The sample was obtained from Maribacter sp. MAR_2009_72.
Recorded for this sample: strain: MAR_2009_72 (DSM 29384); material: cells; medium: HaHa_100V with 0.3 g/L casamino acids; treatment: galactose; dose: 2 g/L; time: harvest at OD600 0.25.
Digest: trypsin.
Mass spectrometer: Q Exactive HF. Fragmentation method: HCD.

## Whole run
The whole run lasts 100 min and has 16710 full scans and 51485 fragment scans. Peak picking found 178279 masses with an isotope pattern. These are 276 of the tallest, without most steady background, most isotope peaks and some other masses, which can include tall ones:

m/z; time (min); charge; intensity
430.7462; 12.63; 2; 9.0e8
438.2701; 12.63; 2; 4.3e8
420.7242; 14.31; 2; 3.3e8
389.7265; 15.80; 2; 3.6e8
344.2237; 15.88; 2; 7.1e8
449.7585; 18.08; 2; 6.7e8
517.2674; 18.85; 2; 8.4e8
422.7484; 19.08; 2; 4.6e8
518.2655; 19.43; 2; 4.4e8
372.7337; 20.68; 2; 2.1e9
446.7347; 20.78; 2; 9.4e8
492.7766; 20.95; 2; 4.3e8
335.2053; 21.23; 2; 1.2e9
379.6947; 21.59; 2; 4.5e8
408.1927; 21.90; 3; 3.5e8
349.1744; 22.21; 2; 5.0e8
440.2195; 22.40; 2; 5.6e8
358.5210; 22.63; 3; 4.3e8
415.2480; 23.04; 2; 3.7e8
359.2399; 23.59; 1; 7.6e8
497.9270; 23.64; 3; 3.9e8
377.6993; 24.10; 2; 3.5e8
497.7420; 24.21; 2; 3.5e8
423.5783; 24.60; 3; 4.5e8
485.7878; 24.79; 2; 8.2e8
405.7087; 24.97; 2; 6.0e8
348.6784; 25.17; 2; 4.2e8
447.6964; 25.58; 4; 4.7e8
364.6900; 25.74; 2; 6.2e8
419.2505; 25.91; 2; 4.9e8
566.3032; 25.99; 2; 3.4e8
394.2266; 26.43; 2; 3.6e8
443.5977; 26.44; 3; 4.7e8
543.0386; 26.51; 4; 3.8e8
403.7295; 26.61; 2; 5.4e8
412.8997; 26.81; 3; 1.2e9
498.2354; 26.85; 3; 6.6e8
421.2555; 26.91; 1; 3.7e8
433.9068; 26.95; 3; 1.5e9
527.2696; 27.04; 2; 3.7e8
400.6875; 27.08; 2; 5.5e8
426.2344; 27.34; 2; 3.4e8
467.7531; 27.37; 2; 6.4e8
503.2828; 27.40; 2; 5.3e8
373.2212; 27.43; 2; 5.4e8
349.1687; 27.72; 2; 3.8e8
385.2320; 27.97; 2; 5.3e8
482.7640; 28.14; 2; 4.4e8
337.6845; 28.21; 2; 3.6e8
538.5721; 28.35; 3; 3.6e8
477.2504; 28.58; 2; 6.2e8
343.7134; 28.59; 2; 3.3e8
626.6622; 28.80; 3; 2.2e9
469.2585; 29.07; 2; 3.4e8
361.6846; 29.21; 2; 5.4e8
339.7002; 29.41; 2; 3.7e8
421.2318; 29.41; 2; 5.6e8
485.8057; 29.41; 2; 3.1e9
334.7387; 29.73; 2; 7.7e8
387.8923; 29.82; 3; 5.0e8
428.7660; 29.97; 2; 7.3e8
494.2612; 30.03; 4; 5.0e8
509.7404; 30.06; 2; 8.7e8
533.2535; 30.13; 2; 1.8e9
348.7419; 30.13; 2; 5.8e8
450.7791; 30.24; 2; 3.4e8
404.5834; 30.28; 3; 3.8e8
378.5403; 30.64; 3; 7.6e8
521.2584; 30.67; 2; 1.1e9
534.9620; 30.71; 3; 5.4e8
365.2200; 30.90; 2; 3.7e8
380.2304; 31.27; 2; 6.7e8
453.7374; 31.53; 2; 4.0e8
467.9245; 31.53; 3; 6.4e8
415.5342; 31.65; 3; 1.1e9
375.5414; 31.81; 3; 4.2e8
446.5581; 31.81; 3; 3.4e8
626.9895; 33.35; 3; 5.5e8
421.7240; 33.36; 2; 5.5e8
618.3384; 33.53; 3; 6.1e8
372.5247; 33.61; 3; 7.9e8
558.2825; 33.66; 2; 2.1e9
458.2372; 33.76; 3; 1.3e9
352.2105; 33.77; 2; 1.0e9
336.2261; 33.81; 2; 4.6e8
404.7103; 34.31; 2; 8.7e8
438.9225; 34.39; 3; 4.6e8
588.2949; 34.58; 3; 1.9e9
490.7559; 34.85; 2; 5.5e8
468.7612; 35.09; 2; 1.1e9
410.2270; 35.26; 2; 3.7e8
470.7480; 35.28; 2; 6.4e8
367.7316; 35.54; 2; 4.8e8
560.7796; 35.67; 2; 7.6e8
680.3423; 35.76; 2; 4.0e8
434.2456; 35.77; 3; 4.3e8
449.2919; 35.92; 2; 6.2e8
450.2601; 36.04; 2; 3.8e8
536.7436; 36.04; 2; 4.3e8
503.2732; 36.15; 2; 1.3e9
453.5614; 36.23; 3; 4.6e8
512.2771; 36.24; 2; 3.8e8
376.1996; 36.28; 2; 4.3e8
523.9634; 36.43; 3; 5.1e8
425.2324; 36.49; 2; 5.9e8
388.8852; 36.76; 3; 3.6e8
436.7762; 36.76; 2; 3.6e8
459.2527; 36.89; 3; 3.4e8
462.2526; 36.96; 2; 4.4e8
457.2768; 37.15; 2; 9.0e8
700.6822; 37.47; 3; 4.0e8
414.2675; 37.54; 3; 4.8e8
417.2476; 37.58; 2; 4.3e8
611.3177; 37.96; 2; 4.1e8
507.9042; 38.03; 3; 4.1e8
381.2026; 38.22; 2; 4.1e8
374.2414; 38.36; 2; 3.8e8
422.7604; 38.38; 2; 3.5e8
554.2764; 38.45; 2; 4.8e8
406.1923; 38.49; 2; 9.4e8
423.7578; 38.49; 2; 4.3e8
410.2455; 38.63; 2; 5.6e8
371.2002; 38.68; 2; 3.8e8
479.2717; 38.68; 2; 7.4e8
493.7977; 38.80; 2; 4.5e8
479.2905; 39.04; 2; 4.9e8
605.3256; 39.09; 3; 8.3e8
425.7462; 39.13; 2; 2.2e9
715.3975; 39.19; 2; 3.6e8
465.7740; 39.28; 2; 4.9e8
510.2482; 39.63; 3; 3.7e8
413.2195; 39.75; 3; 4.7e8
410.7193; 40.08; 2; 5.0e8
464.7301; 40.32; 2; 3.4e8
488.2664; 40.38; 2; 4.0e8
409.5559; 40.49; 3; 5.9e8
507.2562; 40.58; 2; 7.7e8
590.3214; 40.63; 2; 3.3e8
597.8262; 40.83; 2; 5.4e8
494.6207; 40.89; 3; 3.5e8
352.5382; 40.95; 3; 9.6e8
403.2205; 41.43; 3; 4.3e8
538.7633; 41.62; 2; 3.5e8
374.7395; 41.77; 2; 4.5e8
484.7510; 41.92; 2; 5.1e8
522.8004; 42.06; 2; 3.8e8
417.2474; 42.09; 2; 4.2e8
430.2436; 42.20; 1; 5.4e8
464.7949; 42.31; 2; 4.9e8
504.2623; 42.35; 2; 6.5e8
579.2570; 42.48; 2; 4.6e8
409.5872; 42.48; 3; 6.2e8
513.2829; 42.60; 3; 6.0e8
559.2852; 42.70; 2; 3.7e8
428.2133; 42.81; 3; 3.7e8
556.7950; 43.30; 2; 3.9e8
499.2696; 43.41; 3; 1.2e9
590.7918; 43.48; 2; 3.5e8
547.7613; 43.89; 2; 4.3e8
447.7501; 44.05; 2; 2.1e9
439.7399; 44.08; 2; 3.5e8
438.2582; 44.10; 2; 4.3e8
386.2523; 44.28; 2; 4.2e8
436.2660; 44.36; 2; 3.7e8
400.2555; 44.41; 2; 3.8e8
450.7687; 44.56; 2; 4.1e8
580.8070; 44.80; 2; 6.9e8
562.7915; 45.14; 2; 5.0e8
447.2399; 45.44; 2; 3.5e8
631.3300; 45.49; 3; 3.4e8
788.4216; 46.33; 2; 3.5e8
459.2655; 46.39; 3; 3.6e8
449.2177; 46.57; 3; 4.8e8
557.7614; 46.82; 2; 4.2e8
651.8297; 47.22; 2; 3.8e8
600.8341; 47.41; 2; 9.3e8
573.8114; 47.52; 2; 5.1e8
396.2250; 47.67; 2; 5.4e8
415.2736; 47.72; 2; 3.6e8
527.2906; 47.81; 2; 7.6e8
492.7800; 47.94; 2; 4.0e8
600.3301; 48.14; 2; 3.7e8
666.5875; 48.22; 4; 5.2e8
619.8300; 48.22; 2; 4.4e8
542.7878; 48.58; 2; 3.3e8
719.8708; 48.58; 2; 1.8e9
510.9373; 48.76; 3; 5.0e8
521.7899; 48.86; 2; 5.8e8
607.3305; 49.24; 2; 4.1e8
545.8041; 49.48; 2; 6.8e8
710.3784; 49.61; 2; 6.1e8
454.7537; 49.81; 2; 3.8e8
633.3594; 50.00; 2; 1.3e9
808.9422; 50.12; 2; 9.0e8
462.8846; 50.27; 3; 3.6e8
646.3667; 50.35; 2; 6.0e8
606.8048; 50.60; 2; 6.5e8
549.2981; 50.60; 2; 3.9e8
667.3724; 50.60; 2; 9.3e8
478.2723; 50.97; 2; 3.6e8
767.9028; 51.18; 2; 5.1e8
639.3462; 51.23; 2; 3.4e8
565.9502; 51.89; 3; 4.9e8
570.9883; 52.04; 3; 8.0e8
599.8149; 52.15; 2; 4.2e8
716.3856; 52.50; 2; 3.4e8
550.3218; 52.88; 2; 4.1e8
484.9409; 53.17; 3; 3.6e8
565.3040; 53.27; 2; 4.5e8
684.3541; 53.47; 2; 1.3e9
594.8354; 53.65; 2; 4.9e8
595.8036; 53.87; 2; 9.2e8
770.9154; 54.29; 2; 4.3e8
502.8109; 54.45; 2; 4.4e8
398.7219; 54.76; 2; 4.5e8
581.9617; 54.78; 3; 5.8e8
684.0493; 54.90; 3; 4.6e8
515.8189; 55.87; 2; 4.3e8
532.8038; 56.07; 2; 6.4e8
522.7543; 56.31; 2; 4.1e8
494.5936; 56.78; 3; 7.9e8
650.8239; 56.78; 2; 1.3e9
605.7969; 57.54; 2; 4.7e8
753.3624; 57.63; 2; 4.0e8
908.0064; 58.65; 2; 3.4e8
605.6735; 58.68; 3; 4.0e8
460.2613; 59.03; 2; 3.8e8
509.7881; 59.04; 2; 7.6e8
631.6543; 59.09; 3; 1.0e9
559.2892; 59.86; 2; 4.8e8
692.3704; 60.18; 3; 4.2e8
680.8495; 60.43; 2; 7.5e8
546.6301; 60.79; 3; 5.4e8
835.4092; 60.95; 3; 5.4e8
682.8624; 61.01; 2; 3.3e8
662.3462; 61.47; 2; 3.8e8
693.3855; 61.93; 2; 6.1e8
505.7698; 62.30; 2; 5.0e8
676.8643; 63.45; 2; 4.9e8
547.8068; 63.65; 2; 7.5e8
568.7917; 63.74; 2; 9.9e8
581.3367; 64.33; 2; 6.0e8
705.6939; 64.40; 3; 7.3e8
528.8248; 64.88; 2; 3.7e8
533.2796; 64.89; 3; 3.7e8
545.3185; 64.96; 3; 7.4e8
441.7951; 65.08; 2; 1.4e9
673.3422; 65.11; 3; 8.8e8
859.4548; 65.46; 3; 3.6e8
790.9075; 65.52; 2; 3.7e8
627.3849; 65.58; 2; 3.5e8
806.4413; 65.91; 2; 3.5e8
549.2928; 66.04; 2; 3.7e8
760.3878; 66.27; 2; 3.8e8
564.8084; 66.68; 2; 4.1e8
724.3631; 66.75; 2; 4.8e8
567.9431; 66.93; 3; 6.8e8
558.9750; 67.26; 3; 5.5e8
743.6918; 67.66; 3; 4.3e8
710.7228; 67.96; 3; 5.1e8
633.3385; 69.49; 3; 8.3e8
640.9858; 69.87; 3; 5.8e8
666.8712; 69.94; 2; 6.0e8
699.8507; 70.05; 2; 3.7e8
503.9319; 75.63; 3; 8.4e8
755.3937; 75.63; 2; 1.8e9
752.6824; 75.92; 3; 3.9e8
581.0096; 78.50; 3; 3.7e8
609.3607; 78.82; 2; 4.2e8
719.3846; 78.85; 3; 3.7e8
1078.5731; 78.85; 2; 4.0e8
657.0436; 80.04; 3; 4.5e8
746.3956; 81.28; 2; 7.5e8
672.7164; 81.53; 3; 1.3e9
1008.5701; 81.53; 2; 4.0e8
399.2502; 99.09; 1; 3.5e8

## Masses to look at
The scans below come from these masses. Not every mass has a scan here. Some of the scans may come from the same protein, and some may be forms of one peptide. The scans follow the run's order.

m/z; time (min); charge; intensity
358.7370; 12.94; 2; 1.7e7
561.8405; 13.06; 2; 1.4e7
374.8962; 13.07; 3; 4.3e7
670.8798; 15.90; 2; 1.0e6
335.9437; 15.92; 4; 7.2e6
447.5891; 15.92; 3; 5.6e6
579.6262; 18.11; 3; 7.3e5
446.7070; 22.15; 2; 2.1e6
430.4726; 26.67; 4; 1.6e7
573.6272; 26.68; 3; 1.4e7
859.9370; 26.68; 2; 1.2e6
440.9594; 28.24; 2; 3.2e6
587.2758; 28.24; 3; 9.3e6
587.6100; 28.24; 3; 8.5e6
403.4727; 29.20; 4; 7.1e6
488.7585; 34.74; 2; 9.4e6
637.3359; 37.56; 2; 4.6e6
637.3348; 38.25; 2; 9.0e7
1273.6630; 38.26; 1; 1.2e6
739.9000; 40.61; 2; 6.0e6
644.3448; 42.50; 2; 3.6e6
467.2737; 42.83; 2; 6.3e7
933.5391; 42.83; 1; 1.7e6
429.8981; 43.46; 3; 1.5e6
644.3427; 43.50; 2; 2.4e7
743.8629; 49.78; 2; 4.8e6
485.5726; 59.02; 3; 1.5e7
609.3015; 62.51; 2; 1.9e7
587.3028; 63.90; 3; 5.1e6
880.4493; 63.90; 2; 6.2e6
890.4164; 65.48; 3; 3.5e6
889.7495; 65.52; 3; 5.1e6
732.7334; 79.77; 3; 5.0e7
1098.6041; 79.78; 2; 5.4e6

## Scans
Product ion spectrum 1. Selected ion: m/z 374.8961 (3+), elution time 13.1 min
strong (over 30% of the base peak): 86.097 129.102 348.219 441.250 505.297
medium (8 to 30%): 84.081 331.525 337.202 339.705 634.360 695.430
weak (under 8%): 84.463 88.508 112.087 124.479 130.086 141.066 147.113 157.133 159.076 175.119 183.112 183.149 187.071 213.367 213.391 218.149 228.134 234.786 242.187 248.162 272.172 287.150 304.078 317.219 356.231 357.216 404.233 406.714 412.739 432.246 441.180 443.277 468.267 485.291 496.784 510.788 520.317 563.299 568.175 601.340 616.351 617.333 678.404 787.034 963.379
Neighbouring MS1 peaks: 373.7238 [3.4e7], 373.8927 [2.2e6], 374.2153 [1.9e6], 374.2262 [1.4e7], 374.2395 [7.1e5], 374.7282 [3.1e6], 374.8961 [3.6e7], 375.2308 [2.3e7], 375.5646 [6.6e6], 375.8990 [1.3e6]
Ranked matches:
1. LKGEPIGRPR, 0.99
Interpreted peaks: [(175.119, "y1 +R"), (272.172, "y2 +P"), (485.291, "y4 +GR"), (695.430, "y6 +PI"), (348.219, "y6++"), (412.739, "y7++ +E"), (441.250, "y8++ +G"), (505.297, "y9++ +K"), (337.202, "y9+++"), (242.187, "b2 +LK"), (468.267, "y4-NH3"), (678.404, "y6-NH3"), (339.705, "y6-NH3++"), (432.246, "y8-H2O++"), (496.784, "y9-NH3++"), (159.076, "GE-CO internal"), (187.071, "GE internal"), (84.081, "imm K-NH3"), (86.097, "imm L/I"), (112.087, "imm R-NH3")]

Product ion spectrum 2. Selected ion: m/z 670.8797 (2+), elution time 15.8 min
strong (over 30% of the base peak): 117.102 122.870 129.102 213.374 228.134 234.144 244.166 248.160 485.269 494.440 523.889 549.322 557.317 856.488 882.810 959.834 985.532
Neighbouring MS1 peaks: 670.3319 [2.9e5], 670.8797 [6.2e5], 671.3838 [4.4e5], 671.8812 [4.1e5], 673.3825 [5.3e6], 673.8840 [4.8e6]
Ranked matches:
1. VQKEHGISLTTK, 0.90
Interpreted peaks: [(248.160, "y2 +TK"), (549.322, "y5 +SLT"), (856.488, "y8 +HGI"), (985.532, "y9 +E"), (557.317, "y10++ +K"), (228.134, "b2 +VQ"), (485.269, "b4 +KE"), (129.102, "y1-H2O")]

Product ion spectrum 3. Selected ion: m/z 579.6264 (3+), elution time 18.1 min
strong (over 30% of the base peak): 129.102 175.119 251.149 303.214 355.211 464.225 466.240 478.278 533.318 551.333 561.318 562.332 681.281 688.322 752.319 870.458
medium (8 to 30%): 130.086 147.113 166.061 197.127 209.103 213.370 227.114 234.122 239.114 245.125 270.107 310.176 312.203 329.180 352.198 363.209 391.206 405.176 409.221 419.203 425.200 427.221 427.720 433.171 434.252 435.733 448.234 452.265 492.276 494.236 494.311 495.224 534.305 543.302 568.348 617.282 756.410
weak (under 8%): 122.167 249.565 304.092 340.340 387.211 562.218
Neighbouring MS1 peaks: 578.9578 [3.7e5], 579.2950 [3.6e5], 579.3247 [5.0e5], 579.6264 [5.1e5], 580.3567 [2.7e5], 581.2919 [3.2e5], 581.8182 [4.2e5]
Ranked matches:
1. SKRPVMGNIAADM[Oxidation]SNK via the M+2 peak, 0.90
Interpreted peaks: [(147.113, "y1 +K"), (495.224, "y4 +M[Oxidation]SN"), (681.281, "y6 +AD"), (752.319, "y7 +A"), (568.348, "b5"), (756.410, "b7 +MG"), (870.458, "b8 +N"), (435.733, "b8++"), (492.276, "b9++ +I"), (129.102, "y1-H2O"), (130.086, "y1-NH3"), (239.114, "y4-H2O++"), (617.282, "y6-CH4SO"), (688.322, "y7-CH4SO"), (355.211, "b3-NH3"), (452.265, "b4-NH3"), (551.333, "b5-NH3"), (427.221, "b8-NH3++"), (427.720, "b8-NH3++ M+1")]

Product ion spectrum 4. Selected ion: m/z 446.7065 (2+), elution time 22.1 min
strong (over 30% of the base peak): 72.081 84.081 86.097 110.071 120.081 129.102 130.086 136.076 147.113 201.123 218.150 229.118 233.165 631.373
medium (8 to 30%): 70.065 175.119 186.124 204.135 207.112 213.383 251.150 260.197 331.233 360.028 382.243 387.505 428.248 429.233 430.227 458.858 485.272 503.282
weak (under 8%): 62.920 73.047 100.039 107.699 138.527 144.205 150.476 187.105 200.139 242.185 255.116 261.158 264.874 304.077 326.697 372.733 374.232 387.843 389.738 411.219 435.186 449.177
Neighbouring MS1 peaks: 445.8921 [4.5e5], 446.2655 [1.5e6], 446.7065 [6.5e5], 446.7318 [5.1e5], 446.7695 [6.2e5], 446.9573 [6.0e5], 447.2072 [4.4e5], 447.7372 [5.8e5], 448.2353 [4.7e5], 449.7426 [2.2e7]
Ranked matches: no confident match

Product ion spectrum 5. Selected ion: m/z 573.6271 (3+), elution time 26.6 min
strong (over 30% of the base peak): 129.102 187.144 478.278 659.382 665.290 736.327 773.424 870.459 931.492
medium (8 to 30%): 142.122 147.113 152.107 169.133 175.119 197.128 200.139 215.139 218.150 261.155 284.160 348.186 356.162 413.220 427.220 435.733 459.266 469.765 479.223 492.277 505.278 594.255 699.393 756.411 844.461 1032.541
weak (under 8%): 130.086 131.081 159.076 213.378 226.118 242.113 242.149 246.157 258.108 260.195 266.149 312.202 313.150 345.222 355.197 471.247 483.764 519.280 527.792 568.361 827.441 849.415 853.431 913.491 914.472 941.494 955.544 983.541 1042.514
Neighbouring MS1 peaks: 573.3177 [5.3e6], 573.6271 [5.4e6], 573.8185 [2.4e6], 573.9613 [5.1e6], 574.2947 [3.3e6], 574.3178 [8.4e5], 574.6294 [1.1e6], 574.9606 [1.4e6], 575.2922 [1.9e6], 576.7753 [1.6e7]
Ranked matches:
1. SKRPVMGNIAADMSNK, 0.99
Interpreted peaks: [(147.113, "y1 +K"), (261.155, "y2 +N"), (131.081, "y2++"), (348.186, "y3 +S"), (479.223, "y4 +M"), (594.255, "y5 +D"), (665.290, "y6 +A"), (736.327, "y7 +A"), (849.415, "y8 +I"), (568.361, "b5"), (699.393, "b6 +M"), (756.411, "b7 +G"), (870.459, "b8 +N"), (435.733, "b8++"), (983.541, "b9 +I"), (492.277, "b9++"), (527.792, "b10++ +A"), (129.102, "y1-H2O"), (130.086, "y1-NH3"), (853.431, "b8-NH3"), (427.220, "b8-NH3++"), (483.764, "b9-NH3++"), (519.280, "b10-NH3++"), (955.544, "a9"), (258.108, "AAD internal")]
Further peaks fit a co-eluting peptide: LTSANSINVAR (2+, m/z 573.32): y1 175.119, b2 215.139, y2 246.157, y3 345.222, y4 459.266, y6 659.382, y7 773.424, y8 844.461, y9 931.492, y10 1032.541

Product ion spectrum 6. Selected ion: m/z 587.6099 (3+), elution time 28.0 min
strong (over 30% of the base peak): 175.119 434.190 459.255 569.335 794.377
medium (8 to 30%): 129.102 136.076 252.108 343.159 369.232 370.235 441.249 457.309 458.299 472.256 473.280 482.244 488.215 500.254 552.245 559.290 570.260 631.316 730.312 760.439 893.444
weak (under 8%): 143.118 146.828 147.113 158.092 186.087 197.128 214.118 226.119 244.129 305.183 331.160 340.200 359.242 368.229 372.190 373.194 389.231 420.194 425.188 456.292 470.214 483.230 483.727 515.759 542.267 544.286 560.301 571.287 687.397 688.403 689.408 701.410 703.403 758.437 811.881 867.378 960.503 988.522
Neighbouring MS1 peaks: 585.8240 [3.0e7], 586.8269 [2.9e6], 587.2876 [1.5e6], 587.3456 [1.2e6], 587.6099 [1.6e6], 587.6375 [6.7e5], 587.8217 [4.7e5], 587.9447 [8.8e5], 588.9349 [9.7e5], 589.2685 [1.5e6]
Ranked matches:
1. HNYSIDHVYSSPANR via the M+1 peak, 0.99
Interpreted peaks: [(175.119, "y1 +R"), (544.286, "y5"), (631.316, "y6 +S"), (794.377, "y7 +Y"), (893.444, "y8 +V"), (515.759, "y9++ +H"), (811.881, "y14++"), (252.108, "b2 +HN"), (730.312, "b6"), (867.378, "b7 +H"), (434.190, "b7++"), (483.727, "b8++ +V"), (158.092, "y1-NH3"), (425.188, "b7-H2O++"), (343.159, "SSPA internal"), (136.076, "imm Y")]

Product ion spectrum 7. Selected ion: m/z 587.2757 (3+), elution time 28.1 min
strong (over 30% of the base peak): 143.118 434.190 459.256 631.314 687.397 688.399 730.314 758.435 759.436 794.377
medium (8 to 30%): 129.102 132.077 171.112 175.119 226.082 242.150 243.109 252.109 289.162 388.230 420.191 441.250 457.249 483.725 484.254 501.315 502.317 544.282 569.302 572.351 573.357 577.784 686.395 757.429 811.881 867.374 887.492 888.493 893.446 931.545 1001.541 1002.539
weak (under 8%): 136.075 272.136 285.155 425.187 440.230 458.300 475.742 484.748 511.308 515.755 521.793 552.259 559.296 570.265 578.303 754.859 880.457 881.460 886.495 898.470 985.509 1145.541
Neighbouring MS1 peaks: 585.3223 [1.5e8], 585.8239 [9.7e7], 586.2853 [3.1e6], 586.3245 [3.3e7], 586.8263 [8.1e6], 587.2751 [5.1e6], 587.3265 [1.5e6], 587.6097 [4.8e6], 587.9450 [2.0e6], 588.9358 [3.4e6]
Ranked matches:
1. HNYSIDHVYSSPANR, 0.99
Interpreted peaks: [(175.119, "y1 +R"), (289.162, "y2 +N"), (457.249, "y4 +PA"), (544.282, "y5 +S"), (631.314, "y6 +S"), (794.377, "y7 +Y"), (893.446, "y8 +V"), (515.755, "y9++ +H"), (1145.541, "y10 +D"), (754.859, "y13++ +YSI"), (811.881, "y14++ +N"), (252.109, "b2 +HN"), (730.314, "b6"), (867.374, "b7 +H"), (434.190, "b7++"), (483.725, "b8++ +V"), (272.136, "y2-NH3"), (425.187, "b7-H2O++"), (136.075, "imm Y")]

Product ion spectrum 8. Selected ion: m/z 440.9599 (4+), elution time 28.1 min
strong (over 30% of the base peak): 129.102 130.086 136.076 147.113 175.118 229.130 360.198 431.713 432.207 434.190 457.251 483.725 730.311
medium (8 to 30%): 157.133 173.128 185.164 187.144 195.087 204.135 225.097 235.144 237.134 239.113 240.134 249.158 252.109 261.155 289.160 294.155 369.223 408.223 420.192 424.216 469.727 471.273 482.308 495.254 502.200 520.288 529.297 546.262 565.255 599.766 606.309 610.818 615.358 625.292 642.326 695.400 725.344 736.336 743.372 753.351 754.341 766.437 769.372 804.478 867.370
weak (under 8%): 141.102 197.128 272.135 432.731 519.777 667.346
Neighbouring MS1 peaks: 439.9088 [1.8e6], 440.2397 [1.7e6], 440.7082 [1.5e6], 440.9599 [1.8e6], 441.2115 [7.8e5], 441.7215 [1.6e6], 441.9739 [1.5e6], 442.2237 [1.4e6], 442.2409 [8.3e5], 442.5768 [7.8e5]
Ranked matches:
1. HNYSIDHVYSSPANR via the M+1 peak, 0.99
Interpreted peaks: [(175.118, "y1 +R"), (289.160, "y2 +N"), (360.198, "y3 +A"), (457.251, "y4 +P"), (229.130, "y4++"), (252.109, "b2 +HN"), (502.200, "b4 +YS"), (730.311, "b6 +ID"), (867.370, "b7 +H"), (434.190, "b7++"), (483.725, "b8++ +V"), (565.255, "b9++ +Y"), (736.336, "b13++"), (272.135, "y2-NH3"), (599.766, "b10-H2O++"), (237.134, "HV internal"), (136.076, "imm Y")]

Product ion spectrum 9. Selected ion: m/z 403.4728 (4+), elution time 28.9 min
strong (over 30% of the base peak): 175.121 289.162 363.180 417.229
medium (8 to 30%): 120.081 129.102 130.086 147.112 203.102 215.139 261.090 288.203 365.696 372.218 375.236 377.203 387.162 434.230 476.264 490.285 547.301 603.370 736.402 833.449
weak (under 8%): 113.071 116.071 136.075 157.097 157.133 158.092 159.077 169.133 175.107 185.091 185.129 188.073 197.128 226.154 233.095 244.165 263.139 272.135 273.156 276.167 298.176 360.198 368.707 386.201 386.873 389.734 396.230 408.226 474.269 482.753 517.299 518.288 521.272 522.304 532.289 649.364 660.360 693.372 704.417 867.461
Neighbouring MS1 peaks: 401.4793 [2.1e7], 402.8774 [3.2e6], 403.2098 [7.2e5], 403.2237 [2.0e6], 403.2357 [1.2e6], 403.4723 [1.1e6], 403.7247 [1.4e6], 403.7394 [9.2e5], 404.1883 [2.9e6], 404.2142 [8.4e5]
Ranked matches:
1. LKQHTQMPVALGMR via the M+1 peak, 0.99
Interpreted peaks: [(175.121, "y1 +R"), (363.180, "y3 +GM"), (476.264, "y4 +L"), (547.301, "y5 +A"), (372.218, "y7++ +PV"), (736.402, "b6"), (368.707, "b6++"), (867.461, "b7 +M"), (434.230, "b7++"), (482.753, "b8++ +P"), (532.289, "b9++ +V"), (158.092, "y1-NH3"), (490.285, "b4-NH3"), (360.198, "b6-NH3++")]

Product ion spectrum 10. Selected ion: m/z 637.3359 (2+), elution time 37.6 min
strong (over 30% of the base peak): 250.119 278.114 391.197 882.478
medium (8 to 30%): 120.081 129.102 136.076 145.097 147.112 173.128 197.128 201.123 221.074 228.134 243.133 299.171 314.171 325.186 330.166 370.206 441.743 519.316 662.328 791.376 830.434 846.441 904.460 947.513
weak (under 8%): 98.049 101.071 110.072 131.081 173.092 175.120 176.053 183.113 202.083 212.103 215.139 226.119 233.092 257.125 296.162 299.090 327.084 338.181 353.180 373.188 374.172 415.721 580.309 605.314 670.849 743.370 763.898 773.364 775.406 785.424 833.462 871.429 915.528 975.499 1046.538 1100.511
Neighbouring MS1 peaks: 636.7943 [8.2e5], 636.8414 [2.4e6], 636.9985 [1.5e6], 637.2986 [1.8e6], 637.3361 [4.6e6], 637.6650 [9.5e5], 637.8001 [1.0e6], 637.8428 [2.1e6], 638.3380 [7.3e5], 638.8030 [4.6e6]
Ranked matches:
1. LNAAIEGTDLEK, 0.99
Interpreted peaks: [(147.112, "y1 +K"), (605.314, "y5"), (662.328, "y6 +G"), (791.376, "y7 +E"), (904.460, "y8 +I"), (975.499, "y9 +A"), (1046.538, "y10 +A"), (228.134, "b2 +LN"), (299.171, "b3 +A"), (370.206, "b4 +A"), (129.102, "y1-H2O"), (773.364, "y7-H2O"), (353.180, "b4-NH3")]

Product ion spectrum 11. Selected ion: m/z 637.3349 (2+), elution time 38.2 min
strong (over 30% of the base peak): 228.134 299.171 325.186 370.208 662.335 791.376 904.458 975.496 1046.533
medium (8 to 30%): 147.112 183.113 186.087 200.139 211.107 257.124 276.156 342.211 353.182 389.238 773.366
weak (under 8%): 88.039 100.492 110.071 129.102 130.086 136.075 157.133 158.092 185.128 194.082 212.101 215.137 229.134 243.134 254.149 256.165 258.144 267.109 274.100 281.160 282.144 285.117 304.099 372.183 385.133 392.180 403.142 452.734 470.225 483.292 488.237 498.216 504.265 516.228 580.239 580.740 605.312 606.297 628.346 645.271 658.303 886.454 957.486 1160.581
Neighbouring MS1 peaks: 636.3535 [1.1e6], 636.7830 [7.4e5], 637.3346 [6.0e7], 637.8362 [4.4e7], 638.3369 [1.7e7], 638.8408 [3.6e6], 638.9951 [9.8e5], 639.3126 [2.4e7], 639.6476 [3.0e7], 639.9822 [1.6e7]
Same precursor as scan 10. Shared peaks include that scan's b4, y1, y5, y6, y7, y8, y9 and y10.
Ranked matches:
1. LNAAIEGTDLEK, 0.99
Interpreted peaks: [(147.112, "y1 +K"), (276.156, "y2 +E"), (389.238, "y3 +L"), (504.265, "y4 +D"), (605.312, "y5 +T"), (662.335, "y6 +G"), (791.376, "y7 +E"), (904.458, "y8 +I"), (452.734, "y8++"), (975.496, "y9 +A"), (1046.533, "y10 +A"), (1160.581, "y11 +N"), (228.134, "b2 +LN"), (299.171, "b3 +A"), (370.208, "b4 +A"), (483.292, "b5 +I"), (129.102, "y1-H2O"), (130.086, "y1-NH3"), (258.144, "y2-H2O"), (773.366, "y7-H2O"), (886.454, "y8-H2O"), (957.486, "y9-H2O"), (211.107, "b2-NH3"), (281.160, "b3-H2O"), (282.144, "b3-NH3"), (353.182, "b4-NH3"), (200.139, "a2"), (342.211, "a4"), (157.133, "AI-CO internal"), (158.092, "NA-CO internal"), (185.128, "AI internal"), (186.087, "NA internal"), (215.137, "IE-CO internal"), (243.134, "IE internal"), (256.165, "AAI internal"), (257.124, "NAA internal"), (403.142, "EGTD internal"), (88.039, "imm D")]

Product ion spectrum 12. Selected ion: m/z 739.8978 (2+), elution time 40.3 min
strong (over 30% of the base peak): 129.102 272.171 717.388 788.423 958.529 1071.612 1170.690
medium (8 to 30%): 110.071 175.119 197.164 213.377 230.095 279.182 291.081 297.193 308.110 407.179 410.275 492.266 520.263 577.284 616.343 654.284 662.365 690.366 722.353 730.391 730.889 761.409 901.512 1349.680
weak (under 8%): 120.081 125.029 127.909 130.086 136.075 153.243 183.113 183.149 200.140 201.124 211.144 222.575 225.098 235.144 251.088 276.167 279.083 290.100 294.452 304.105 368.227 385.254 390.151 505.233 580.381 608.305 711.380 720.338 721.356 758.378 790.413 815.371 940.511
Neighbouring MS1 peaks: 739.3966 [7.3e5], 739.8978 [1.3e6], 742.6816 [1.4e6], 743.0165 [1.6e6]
Ranked matches: no reliable match

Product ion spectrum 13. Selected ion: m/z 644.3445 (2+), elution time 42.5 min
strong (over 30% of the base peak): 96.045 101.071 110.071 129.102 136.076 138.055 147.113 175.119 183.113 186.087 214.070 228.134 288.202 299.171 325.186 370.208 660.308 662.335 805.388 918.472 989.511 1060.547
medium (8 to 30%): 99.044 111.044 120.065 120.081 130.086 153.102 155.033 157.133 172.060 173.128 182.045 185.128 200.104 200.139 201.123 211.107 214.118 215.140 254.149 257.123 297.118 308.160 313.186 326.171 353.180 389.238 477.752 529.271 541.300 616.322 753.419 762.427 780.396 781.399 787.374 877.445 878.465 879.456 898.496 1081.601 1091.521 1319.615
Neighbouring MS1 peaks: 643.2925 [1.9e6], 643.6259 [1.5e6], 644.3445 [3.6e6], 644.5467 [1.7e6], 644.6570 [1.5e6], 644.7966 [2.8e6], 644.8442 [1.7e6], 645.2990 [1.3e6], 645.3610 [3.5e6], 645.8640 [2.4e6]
Against scan 10, this peptide measures about 14.02 Da heavier. Recurring here: that scan's b2, b3, b4, y1 and y6. Shifted by that mass: that scan's y7 to 805.388, y8 to 918.472, y9 to 989.511, y10 to 1060.547.
Ranked matches:
1. LNAAIE[Methyl]GTDLEK, 0.90
Interpreted peaks: [(147.113, "y1 +K"), (389.238, "y3 +LE"), (662.335, "y6 +GTD"), (805.388, "y7 +E[Methyl]"), (918.472, "y8 +I"), (989.511, "y9 +A"), (1060.547, "y10 +A"), (228.134, "b2 +LN"), (299.171, "b3 +A"), (370.208, "b4 +A"), (129.102, "y1-H2O"), (130.086, "y1-NH3"), (787.374, "y7-H2O"), (211.107, "b2-NH3"), (353.180, "b4-NH3"), (200.139, "a2"), (257.123, "NAA internal")]

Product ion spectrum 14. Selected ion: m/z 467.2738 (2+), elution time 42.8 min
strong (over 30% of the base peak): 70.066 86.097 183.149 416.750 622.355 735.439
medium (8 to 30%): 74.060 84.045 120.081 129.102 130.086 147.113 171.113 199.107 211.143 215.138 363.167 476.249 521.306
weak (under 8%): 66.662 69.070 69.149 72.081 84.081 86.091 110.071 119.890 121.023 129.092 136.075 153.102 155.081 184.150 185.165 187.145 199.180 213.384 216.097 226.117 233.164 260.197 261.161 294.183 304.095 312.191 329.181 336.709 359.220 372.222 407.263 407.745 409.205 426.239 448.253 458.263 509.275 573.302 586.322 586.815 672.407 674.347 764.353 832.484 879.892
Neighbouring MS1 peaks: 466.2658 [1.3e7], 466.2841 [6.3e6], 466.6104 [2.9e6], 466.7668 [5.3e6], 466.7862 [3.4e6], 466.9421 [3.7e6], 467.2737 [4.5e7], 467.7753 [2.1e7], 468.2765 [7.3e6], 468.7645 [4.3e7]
Ranked matches:
1. TPITNFIK, 0.99
Interpreted peaks: [(147.113, "y1 +K"), (260.197, "y2 +I"), (407.263, "y3 +F"), (521.306, "y4 +N"), (622.355, "y5 +T"), (735.439, "y6 +I"), (832.484, "y7 +P"), (416.750, "y7++"), (199.107, "b2 +TP"), (312.191, "b3 +I"), (674.347, "b6 +TNF"), (129.102, "y1-H2O"), (130.086, "y1-NH3"), (359.220, "y6-H2O++"), (407.745, "y7-H2O++"), (294.183, "b3-H2O"), (509.275, "b5-H2O"), (74.060, "a1"), (171.113, "a2"), (458.263, "parent-H2O++"), (183.149, "PI-CO internal"), (187.145, "IT-CO internal"), (211.143, "PI internal"), (215.138, "IT internal"), (216.097, "TN internal"), (233.164, "FI-CO internal"), (261.161, "FI internal"), (329.181, "ITN internal"), (363.167, "TNF internal"), (476.249, "ITNF internal"), (573.302, "PITNF internal"), (70.066, "imm P"), (84.081, "imm K-NH3"), (86.097, "imm L/I"), (120.081, "imm F"), (184.150, "PI-CO internal M+1")]

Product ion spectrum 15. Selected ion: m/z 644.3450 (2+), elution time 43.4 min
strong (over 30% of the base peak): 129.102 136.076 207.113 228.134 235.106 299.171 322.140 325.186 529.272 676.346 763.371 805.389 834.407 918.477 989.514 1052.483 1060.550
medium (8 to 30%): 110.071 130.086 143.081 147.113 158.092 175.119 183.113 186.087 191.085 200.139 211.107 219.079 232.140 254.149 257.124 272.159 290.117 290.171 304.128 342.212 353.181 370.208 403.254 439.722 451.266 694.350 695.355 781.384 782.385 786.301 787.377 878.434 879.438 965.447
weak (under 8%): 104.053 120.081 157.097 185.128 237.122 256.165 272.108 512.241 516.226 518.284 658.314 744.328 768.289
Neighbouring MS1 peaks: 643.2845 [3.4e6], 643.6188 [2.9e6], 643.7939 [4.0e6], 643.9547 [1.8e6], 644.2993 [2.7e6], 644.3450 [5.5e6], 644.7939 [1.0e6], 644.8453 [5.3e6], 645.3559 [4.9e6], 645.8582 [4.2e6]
Same precursor as scan 13. A modification may sit on another residue here, which would move the fragments between the two sites. Recurring here: that scan's b2, b3, b4, y1, y7, y8, y9 and y10.
Ranked matches:
1. LNAAIEGTDLE[Methyl]K, 0.90
Interpreted peaks: [(147.113, "y1 +K"), (290.171, "y2 +E[Methyl]"), (403.254, "y3 +L"), (518.284, "y4 +D"), (676.346, "y6 +GT"), (805.389, "y7 +E"), (918.477, "y8 +I"), (989.514, "y9 +A"), (1060.550, "y10 +A"), (228.134, "b2 +LN"), (299.171, "b3 +A"), (370.208, "b4 +A"), (129.102, "y1-H2O"), (130.086, "y1-NH3"), (272.159, "y2-H2O"), (787.377, "y7-H2O"), (211.107, "b2-NH3"), (353.181, "b4-NH3"), (200.139, "a2"), (342.212, "a4"), (256.165, "AAI internal"), (257.124, "NAA internal")]

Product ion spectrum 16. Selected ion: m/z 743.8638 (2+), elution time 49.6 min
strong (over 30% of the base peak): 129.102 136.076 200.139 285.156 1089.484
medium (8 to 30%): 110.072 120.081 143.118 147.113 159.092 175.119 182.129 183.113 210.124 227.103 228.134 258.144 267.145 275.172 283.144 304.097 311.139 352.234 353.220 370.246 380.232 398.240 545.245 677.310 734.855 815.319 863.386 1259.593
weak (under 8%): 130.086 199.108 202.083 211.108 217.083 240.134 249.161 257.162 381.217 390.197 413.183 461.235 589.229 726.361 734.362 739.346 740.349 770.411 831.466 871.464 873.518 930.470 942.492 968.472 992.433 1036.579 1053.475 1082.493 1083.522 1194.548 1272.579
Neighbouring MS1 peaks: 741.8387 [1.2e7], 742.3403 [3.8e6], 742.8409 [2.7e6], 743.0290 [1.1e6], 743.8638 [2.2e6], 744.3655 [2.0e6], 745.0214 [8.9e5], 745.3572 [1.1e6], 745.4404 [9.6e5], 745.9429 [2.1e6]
Ranked matches:
1. QVGLPEWSEADQK, 0.99
Interpreted peaks: [(147.113, "y1 +K"), (275.172, "y2 +Q"), (390.197, "y3 +D"), (461.235, "y4 +A"), (677.310, "y6 +SE"), (863.386, "y7 +W"), (992.433, "y8 +E"), (1089.484, "y9 +P"), (545.245, "y9++"), (1259.593, "y11 +GL"), (228.134, "b2 +QV"), (285.156, "b3 +G"), (398.240, "b4 +L"), (129.102, "y1-H2O"), (130.086, "y1-NH3"), (258.144, "y2-NH3"), (210.124, "b2-H2O"), (211.108, "b2-NH3"), (267.145, "b3-H2O"), (380.232, "b4-H2O"), (381.217, "b4-NH3"), (1194.548, "b11-H2O"), (200.139, "a2"), (257.162, "a3"), (370.246, "a4"), (734.855, "parent-H2O++"), (199.108, "PE-CO internal"), (217.083, "SE internal"), (227.103, "PE internal"), (413.183, "PEW internal"), (159.092, "imm W")]

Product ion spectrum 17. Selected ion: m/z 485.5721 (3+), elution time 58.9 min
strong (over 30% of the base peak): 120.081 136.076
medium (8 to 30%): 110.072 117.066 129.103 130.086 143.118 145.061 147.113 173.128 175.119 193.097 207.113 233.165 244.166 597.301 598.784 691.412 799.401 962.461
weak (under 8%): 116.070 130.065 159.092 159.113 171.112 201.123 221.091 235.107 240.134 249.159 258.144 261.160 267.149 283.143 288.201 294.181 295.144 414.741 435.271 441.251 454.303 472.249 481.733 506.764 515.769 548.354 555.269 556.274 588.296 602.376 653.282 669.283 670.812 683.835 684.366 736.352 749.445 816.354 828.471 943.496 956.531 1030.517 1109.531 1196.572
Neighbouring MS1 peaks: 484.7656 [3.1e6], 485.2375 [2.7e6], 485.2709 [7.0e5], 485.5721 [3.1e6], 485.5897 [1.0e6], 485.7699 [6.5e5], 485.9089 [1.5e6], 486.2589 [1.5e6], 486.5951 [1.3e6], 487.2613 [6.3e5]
Ranked matches:
1. SGLSFYDKDFFK via the M+1 peak, 0.99
Interpreted peaks: [(147.113, "y1 +K"), (294.181, "y2 +F"), (441.251, "y3 +F"), (556.274, "y4 +D"), (684.366, "y5 +K"), (799.401, "y6 +D"), (962.461, "y7 +Y"), (481.733, "y7++"), (1109.531, "y8 +F"), (555.269, "y8++"), (1196.572, "y9 +S"), (598.784, "y9++"), (683.835, "y11++ +GL"), (145.061, "b2 +SG"), (258.144, "b3 +L"), (129.103, "y1-H2O"), (130.086, "y1-NH3"), (240.134, "b3-H2O"), (117.066, "a2"), (143.118, "GL-CO internal"), (171.112, "GL internal"), (173.128, "LS-CO internal"), (201.123, "LS internal"), (207.113, "SF-CO internal"), (235.107, "SF internal"), (267.149, "FF-CO internal"), (295.144, "FF internal"), (120.081, "imm F"), (136.076, "imm Y")]

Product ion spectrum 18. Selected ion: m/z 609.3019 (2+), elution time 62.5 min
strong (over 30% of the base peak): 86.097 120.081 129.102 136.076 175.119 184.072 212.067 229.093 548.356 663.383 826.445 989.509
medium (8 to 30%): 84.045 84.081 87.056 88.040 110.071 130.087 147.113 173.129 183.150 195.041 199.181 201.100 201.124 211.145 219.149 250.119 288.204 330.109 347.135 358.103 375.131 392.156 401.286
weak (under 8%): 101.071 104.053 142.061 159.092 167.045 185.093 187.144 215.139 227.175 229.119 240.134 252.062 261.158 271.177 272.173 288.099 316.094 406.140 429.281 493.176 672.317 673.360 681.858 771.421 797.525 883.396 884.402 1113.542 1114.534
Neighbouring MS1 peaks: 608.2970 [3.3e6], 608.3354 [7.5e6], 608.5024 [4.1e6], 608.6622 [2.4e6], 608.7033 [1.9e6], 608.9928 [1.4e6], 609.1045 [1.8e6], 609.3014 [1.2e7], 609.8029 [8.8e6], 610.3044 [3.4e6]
Ranked matches:
1. NNYYDFLIR, 0.99
Interpreted peaks: [(175.119, "y1 +R"), (288.204, "y2 +I"), (401.286, "y3 +L"), (548.356, "y4 +F"), (663.383, "y5 +D"), (826.445, "y6 +Y"), (989.509, "y7 +Y"), (229.093, "b2 +NN"), (392.156, "b3 +Y"), (271.177, "y2-NH3"), (212.067, "b2-NH3"), (375.131, "b3-NH3"), (87.056, "a1"), (201.100, "a2"), (199.181, "LI-CO internal"), (227.175, "LI internal"), (261.158, "FL internal"), (86.097, "imm L/I"), (88.040, "imm D"), (120.081, "imm F"), (136.076, "imm Y")]

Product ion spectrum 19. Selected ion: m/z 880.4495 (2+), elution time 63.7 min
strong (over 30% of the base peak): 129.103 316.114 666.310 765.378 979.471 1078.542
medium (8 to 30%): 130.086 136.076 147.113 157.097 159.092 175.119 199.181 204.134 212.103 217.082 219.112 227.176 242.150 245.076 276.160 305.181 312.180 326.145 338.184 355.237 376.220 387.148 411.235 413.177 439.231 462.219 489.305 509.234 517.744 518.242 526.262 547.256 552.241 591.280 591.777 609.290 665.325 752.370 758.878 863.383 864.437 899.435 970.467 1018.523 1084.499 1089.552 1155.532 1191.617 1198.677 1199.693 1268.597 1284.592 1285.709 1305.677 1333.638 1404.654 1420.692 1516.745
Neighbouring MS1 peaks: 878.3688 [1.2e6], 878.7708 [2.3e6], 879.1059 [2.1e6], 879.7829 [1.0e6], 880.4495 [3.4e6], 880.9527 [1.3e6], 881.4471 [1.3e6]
Ranked matches:
1. GVSPNNIVDVVGFGEEK, 0.99
Interpreted peaks: [(147.113, "y1 +K"), (276.160, "y2 +E"), (462.219, "y4 +GE"), (609.290, "y5 +F"), (666.310, "y6 +G"), (765.378, "y7 +V"), (864.437, "y8 +V"), (979.471, "y9 +D"), (1078.542, "y10 +V"), (1191.617, "y11 +I"), (1305.677, "y12 +N"), (1516.745, "y14 +PN"), (758.878, "y14++"), (157.097, "b2 +GV"), (130.086, "y1-NH3"), (591.280, "y5-H2O"), (552.241, "b6-NH3"), (665.325, "b7-NH3"), (129.103, "a2"), (212.103, "PN internal"), (316.114, "GEE internal"), (326.145, "PNN internal"), (413.177, "SPNN internal"), (439.231, "PNNI internal")]

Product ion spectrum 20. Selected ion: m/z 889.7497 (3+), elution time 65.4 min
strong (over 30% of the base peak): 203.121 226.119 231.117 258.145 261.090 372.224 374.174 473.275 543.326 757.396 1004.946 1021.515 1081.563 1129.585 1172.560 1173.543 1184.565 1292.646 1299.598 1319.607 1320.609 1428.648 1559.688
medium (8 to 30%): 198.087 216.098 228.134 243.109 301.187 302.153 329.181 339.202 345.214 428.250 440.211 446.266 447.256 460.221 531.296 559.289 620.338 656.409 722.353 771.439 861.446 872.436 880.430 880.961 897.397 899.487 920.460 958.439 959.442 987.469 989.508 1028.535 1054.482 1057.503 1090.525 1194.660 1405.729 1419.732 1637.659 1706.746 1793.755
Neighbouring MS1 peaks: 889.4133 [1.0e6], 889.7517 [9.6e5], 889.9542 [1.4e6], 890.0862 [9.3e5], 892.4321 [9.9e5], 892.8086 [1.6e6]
Ranked matches:
1. VMASGLVGGTSFMEDYTYHFTPQK via the M+1 peak, 0.99
Interpreted peaks: [(372.224, "y3 +PQK"), (473.275, "y4 +T"), (620.338, "y5 +F"), (757.396, "y6 +H"), (920.460, "y7 +Y"), (1021.515, "y8 +T"), (1184.565, "y9 +Y"), (1299.598, "y10 +D"), (1428.648, "y11 +E"), (1559.688, "y12 +M"), (1706.746, "y13 +F"), (1793.755, "y14 +S"), (897.397, "y14++"), (1004.946, "y17++ +GGT"), (1054.482, "y18++ +V"), (231.117, "b2 +VM"), (302.153, "b3 +A"), (559.289, "b6 +SGL"), (258.145, "y2-NH3"), (228.134, "y4-H2O++"), (203.121, "a2"), (531.296, "a6"), (198.087, "ASG-H2O internal"), (216.098, "ASG internal"), (329.181, "ASGL internal")]

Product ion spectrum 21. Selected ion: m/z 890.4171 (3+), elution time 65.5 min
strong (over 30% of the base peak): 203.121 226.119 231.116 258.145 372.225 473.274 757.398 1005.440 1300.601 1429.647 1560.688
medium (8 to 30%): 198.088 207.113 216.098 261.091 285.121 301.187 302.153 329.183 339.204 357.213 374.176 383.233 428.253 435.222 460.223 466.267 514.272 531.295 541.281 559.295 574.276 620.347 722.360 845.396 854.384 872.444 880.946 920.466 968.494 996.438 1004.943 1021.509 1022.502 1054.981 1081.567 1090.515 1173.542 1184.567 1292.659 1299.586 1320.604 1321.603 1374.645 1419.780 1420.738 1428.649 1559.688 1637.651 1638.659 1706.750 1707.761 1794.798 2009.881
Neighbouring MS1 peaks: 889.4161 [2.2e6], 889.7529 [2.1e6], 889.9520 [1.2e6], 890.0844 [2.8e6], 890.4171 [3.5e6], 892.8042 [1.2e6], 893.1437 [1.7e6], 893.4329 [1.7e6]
Ranked matches:
1. VMASGLVGGTSFMEDYTYHFTPQK via the M+3 peak, 0.99
Interpreted peaks: [(372.225, "y3 +PQK"), (473.274, "y4 +T"), (620.347, "y5 +F"), (757.398, "y6 +H"), (920.466, "y7 +Y"), (1021.509, "y8 +T"), (1184.567, "y9 +Y"), (1299.586, "y10 +D"), (1428.649, "y11 +E"), (1559.688, "y12 +M"), (1706.750, "y13 +F"), (1004.943, "y17++"), (231.116, "b2 +VM"), (302.153, "b3 +A"), (559.295, "b6 +SGL"), (258.145, "y2-NH3"), (996.438, "y17-NH3++"), (541.281, "b6-H2O"), (203.121, "a2"), (531.295, "a6"), (198.088, "ASG-H2O internal"), (216.098, "ASG internal"), (226.119, "PQ internal"), (261.091, "ME internal"), (329.183, "ASGL internal"), (357.213, "SGLV internal"), (1005.440, "y17++ M+1"), (1429.647, "y11 M+1"), (1560.688, "y12 M+1"), (1707.761, "y13 M+1")]

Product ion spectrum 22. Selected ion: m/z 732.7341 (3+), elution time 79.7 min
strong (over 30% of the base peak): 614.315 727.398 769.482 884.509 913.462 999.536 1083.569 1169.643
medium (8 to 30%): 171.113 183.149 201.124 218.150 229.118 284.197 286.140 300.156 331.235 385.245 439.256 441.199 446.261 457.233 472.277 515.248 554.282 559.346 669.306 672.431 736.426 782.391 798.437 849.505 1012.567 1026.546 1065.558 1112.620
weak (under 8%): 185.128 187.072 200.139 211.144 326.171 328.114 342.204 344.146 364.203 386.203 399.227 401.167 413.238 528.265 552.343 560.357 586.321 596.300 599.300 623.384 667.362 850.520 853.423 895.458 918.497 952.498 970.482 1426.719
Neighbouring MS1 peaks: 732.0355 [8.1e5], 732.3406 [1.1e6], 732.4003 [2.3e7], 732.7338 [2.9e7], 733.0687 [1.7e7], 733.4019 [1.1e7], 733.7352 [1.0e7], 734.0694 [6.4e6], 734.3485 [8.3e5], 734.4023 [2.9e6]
Ranked matches:
1. KAADEVLADLGIDDPILDIAK via the M+1 peak, 0.99
Interpreted peaks: [(218.150, "y2 +AK"), (331.235, "y3 +I"), (446.261, "y4 +D"), (559.346, "y5 +L"), (672.431, "y6 +I"), (769.482, "y7 +P"), (385.245, "y7++"), (884.509, "y8 +D"), (999.536, "y9 +D"), (1112.620, "y10 +I"), (1169.643, "y11 +G"), (200.139, "b2 +KA"), (386.203, "b4 +AD"), (515.248, "b5 +E"), (614.315, "b6 +V"), (727.398, "b7 +L"), (364.203, "b7++"), (798.437, "b8 +A"), (913.462, "b9 +D"), (457.233, "b9++"), (1026.546, "b10 +L"), (1083.569, "b11 +G"), (1426.719, "b14 +IDD"), (201.124, "y2-NH3"), (596.300, "b6-H2O"), (895.458, "b9-H2O"), (1065.558, "b11-H2O"), (586.321, "a6"), (171.113, "LG internal"), (183.149, "PI-CO internal"), (185.128, "LA internal"), (187.072, "AD internal"), (211.144, "PI internal"), (229.118, "EV internal"), (284.197, "VLA internal"), (286.140, "DLG internal"), (300.156, "LAD internal"), (326.171, "DPI internal"), (328.114, "DDP internal"), (342.204, "EVL internal"), (344.146, "DEV internal"), (399.227, "VLAD internal"), (401.167, "GIDD internal"), (413.238, "EVLA internal"), (439.256, "DPIL internal"), (441.199, "IDDP internal"), (552.343, "PILDI internal")]

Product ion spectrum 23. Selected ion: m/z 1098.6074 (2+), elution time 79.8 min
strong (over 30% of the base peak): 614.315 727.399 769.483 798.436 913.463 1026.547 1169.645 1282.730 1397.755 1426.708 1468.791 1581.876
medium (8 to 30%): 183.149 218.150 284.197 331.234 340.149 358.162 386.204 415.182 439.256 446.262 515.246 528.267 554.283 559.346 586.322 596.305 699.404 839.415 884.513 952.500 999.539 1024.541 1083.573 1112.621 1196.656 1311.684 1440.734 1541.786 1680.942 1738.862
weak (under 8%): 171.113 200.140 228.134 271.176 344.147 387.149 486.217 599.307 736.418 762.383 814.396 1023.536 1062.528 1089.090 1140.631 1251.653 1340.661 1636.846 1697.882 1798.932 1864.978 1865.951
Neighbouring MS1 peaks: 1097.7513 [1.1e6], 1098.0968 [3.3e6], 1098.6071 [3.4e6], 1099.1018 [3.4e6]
Ranked matches:
1. KAADEVLADLGIDDPILDIAK via the M+1 peak, 0.90
Interpreted peaks: [(218.150, "y2 +AK"), (331.234, "y3 +I"), (446.262, "y4 +D"), (559.346, "y5 +L"), (769.483, "y7 +PI"), (884.513, "y8 +D"), (999.539, "y9 +D"), (1112.621, "y10 +I"), (1169.645, "y11 +G"), (1282.730, "y12 +L"), (1397.755, "y13 +D"), (1468.791, "y14 +A"), (1581.876, "y15 +L"), (1680.942, "y16 +V"), (200.140, "b2 +KA"), (271.176, "b3 +A"), (386.204, "b4 +D"), (515.246, "b5 +E"), (614.315, "b6 +V"), (727.399, "b7 +L"), (798.436, "b8 +A"), (913.463, "b9 +D"), (1026.547, "b10 +L"), (1083.573, "b11 +G"), (1196.656, "b12 +I"), (1311.684, "b13 +D"), (1426.708, "b14 +D"), (762.383, "b15++ +P"), (1636.846, "b16 +I"), (596.305, "b6-H2O"), (586.322, "a6"), (699.404, "a7"), (1089.090, "parent-H2O++"), (171.113, "LG internal"), (284.197, "VLA internal"), (344.147, "DEV internal"), (387.149, "AADE internal"), (415.182, "ADEV internal"), (439.256, "DPIL internal")]

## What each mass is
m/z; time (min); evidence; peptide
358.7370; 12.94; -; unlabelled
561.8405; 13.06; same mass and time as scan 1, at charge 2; LKGEPIGRPR
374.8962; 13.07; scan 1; LKGEPIGRPR
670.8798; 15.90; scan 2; VQKEHGISLTTK
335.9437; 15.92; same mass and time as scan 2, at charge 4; VQKEHGISLTTK
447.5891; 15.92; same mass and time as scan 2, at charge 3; VQKEHGISLTTK
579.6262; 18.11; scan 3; SKRPVMGNIAADM[Oxidation]SNK via the M+2 peak
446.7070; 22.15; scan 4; unlabelled
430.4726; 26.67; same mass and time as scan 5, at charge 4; SKRPVMGNIAADMSNK
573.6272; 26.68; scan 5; SKRPVMGNIAADMSNK
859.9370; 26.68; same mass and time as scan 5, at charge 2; SKRPVMGNIAADMSNK
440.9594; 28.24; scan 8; HNYSIDHVYSSPANR via the M+1 peak
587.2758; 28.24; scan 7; HNYSIDHVYSSPANR
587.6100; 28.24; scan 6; HNYSIDHVYSSPANR via the M+1 peak
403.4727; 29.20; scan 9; LKQHTQMPVALGMR via the M+1 peak
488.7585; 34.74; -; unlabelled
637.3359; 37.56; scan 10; LNAAIEGTDLEK
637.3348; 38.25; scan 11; LNAAIEGTDLEK
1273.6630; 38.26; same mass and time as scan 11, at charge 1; LNAAIEGTDLEK
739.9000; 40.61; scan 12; unlabelled
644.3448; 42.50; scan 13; LNAAIE[Methyl]GTDLEK
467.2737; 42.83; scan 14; TPITNFIK
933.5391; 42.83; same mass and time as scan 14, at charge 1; TPITNFIK
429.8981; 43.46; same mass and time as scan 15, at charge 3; LNAAIEGTDLE[Methyl]K
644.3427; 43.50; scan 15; LNAAIEGTDLE[Methyl]K
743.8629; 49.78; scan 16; QVGLPEWSEADQK
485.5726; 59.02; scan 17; SGLSFYDKDFFK via the M+1 peak
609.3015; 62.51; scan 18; NNYYDFLIR
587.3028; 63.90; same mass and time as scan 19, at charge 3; GVSPNNIVDVVGFGEEK
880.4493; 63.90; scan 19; GVSPNNIVDVVGFGEEK
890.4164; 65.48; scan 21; VMASGLVGGTSFMEDYTYHFTPQK via the M+3 peak
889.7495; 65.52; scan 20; VMASGLVGGTSFMEDYTYHFTPQK via the M+1 peak
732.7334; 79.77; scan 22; KAADEVLADLGIDDPILDIAK via the M+1 peak
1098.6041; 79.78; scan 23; KAADEVLADLGIDDPILDIAK via the M+1 peak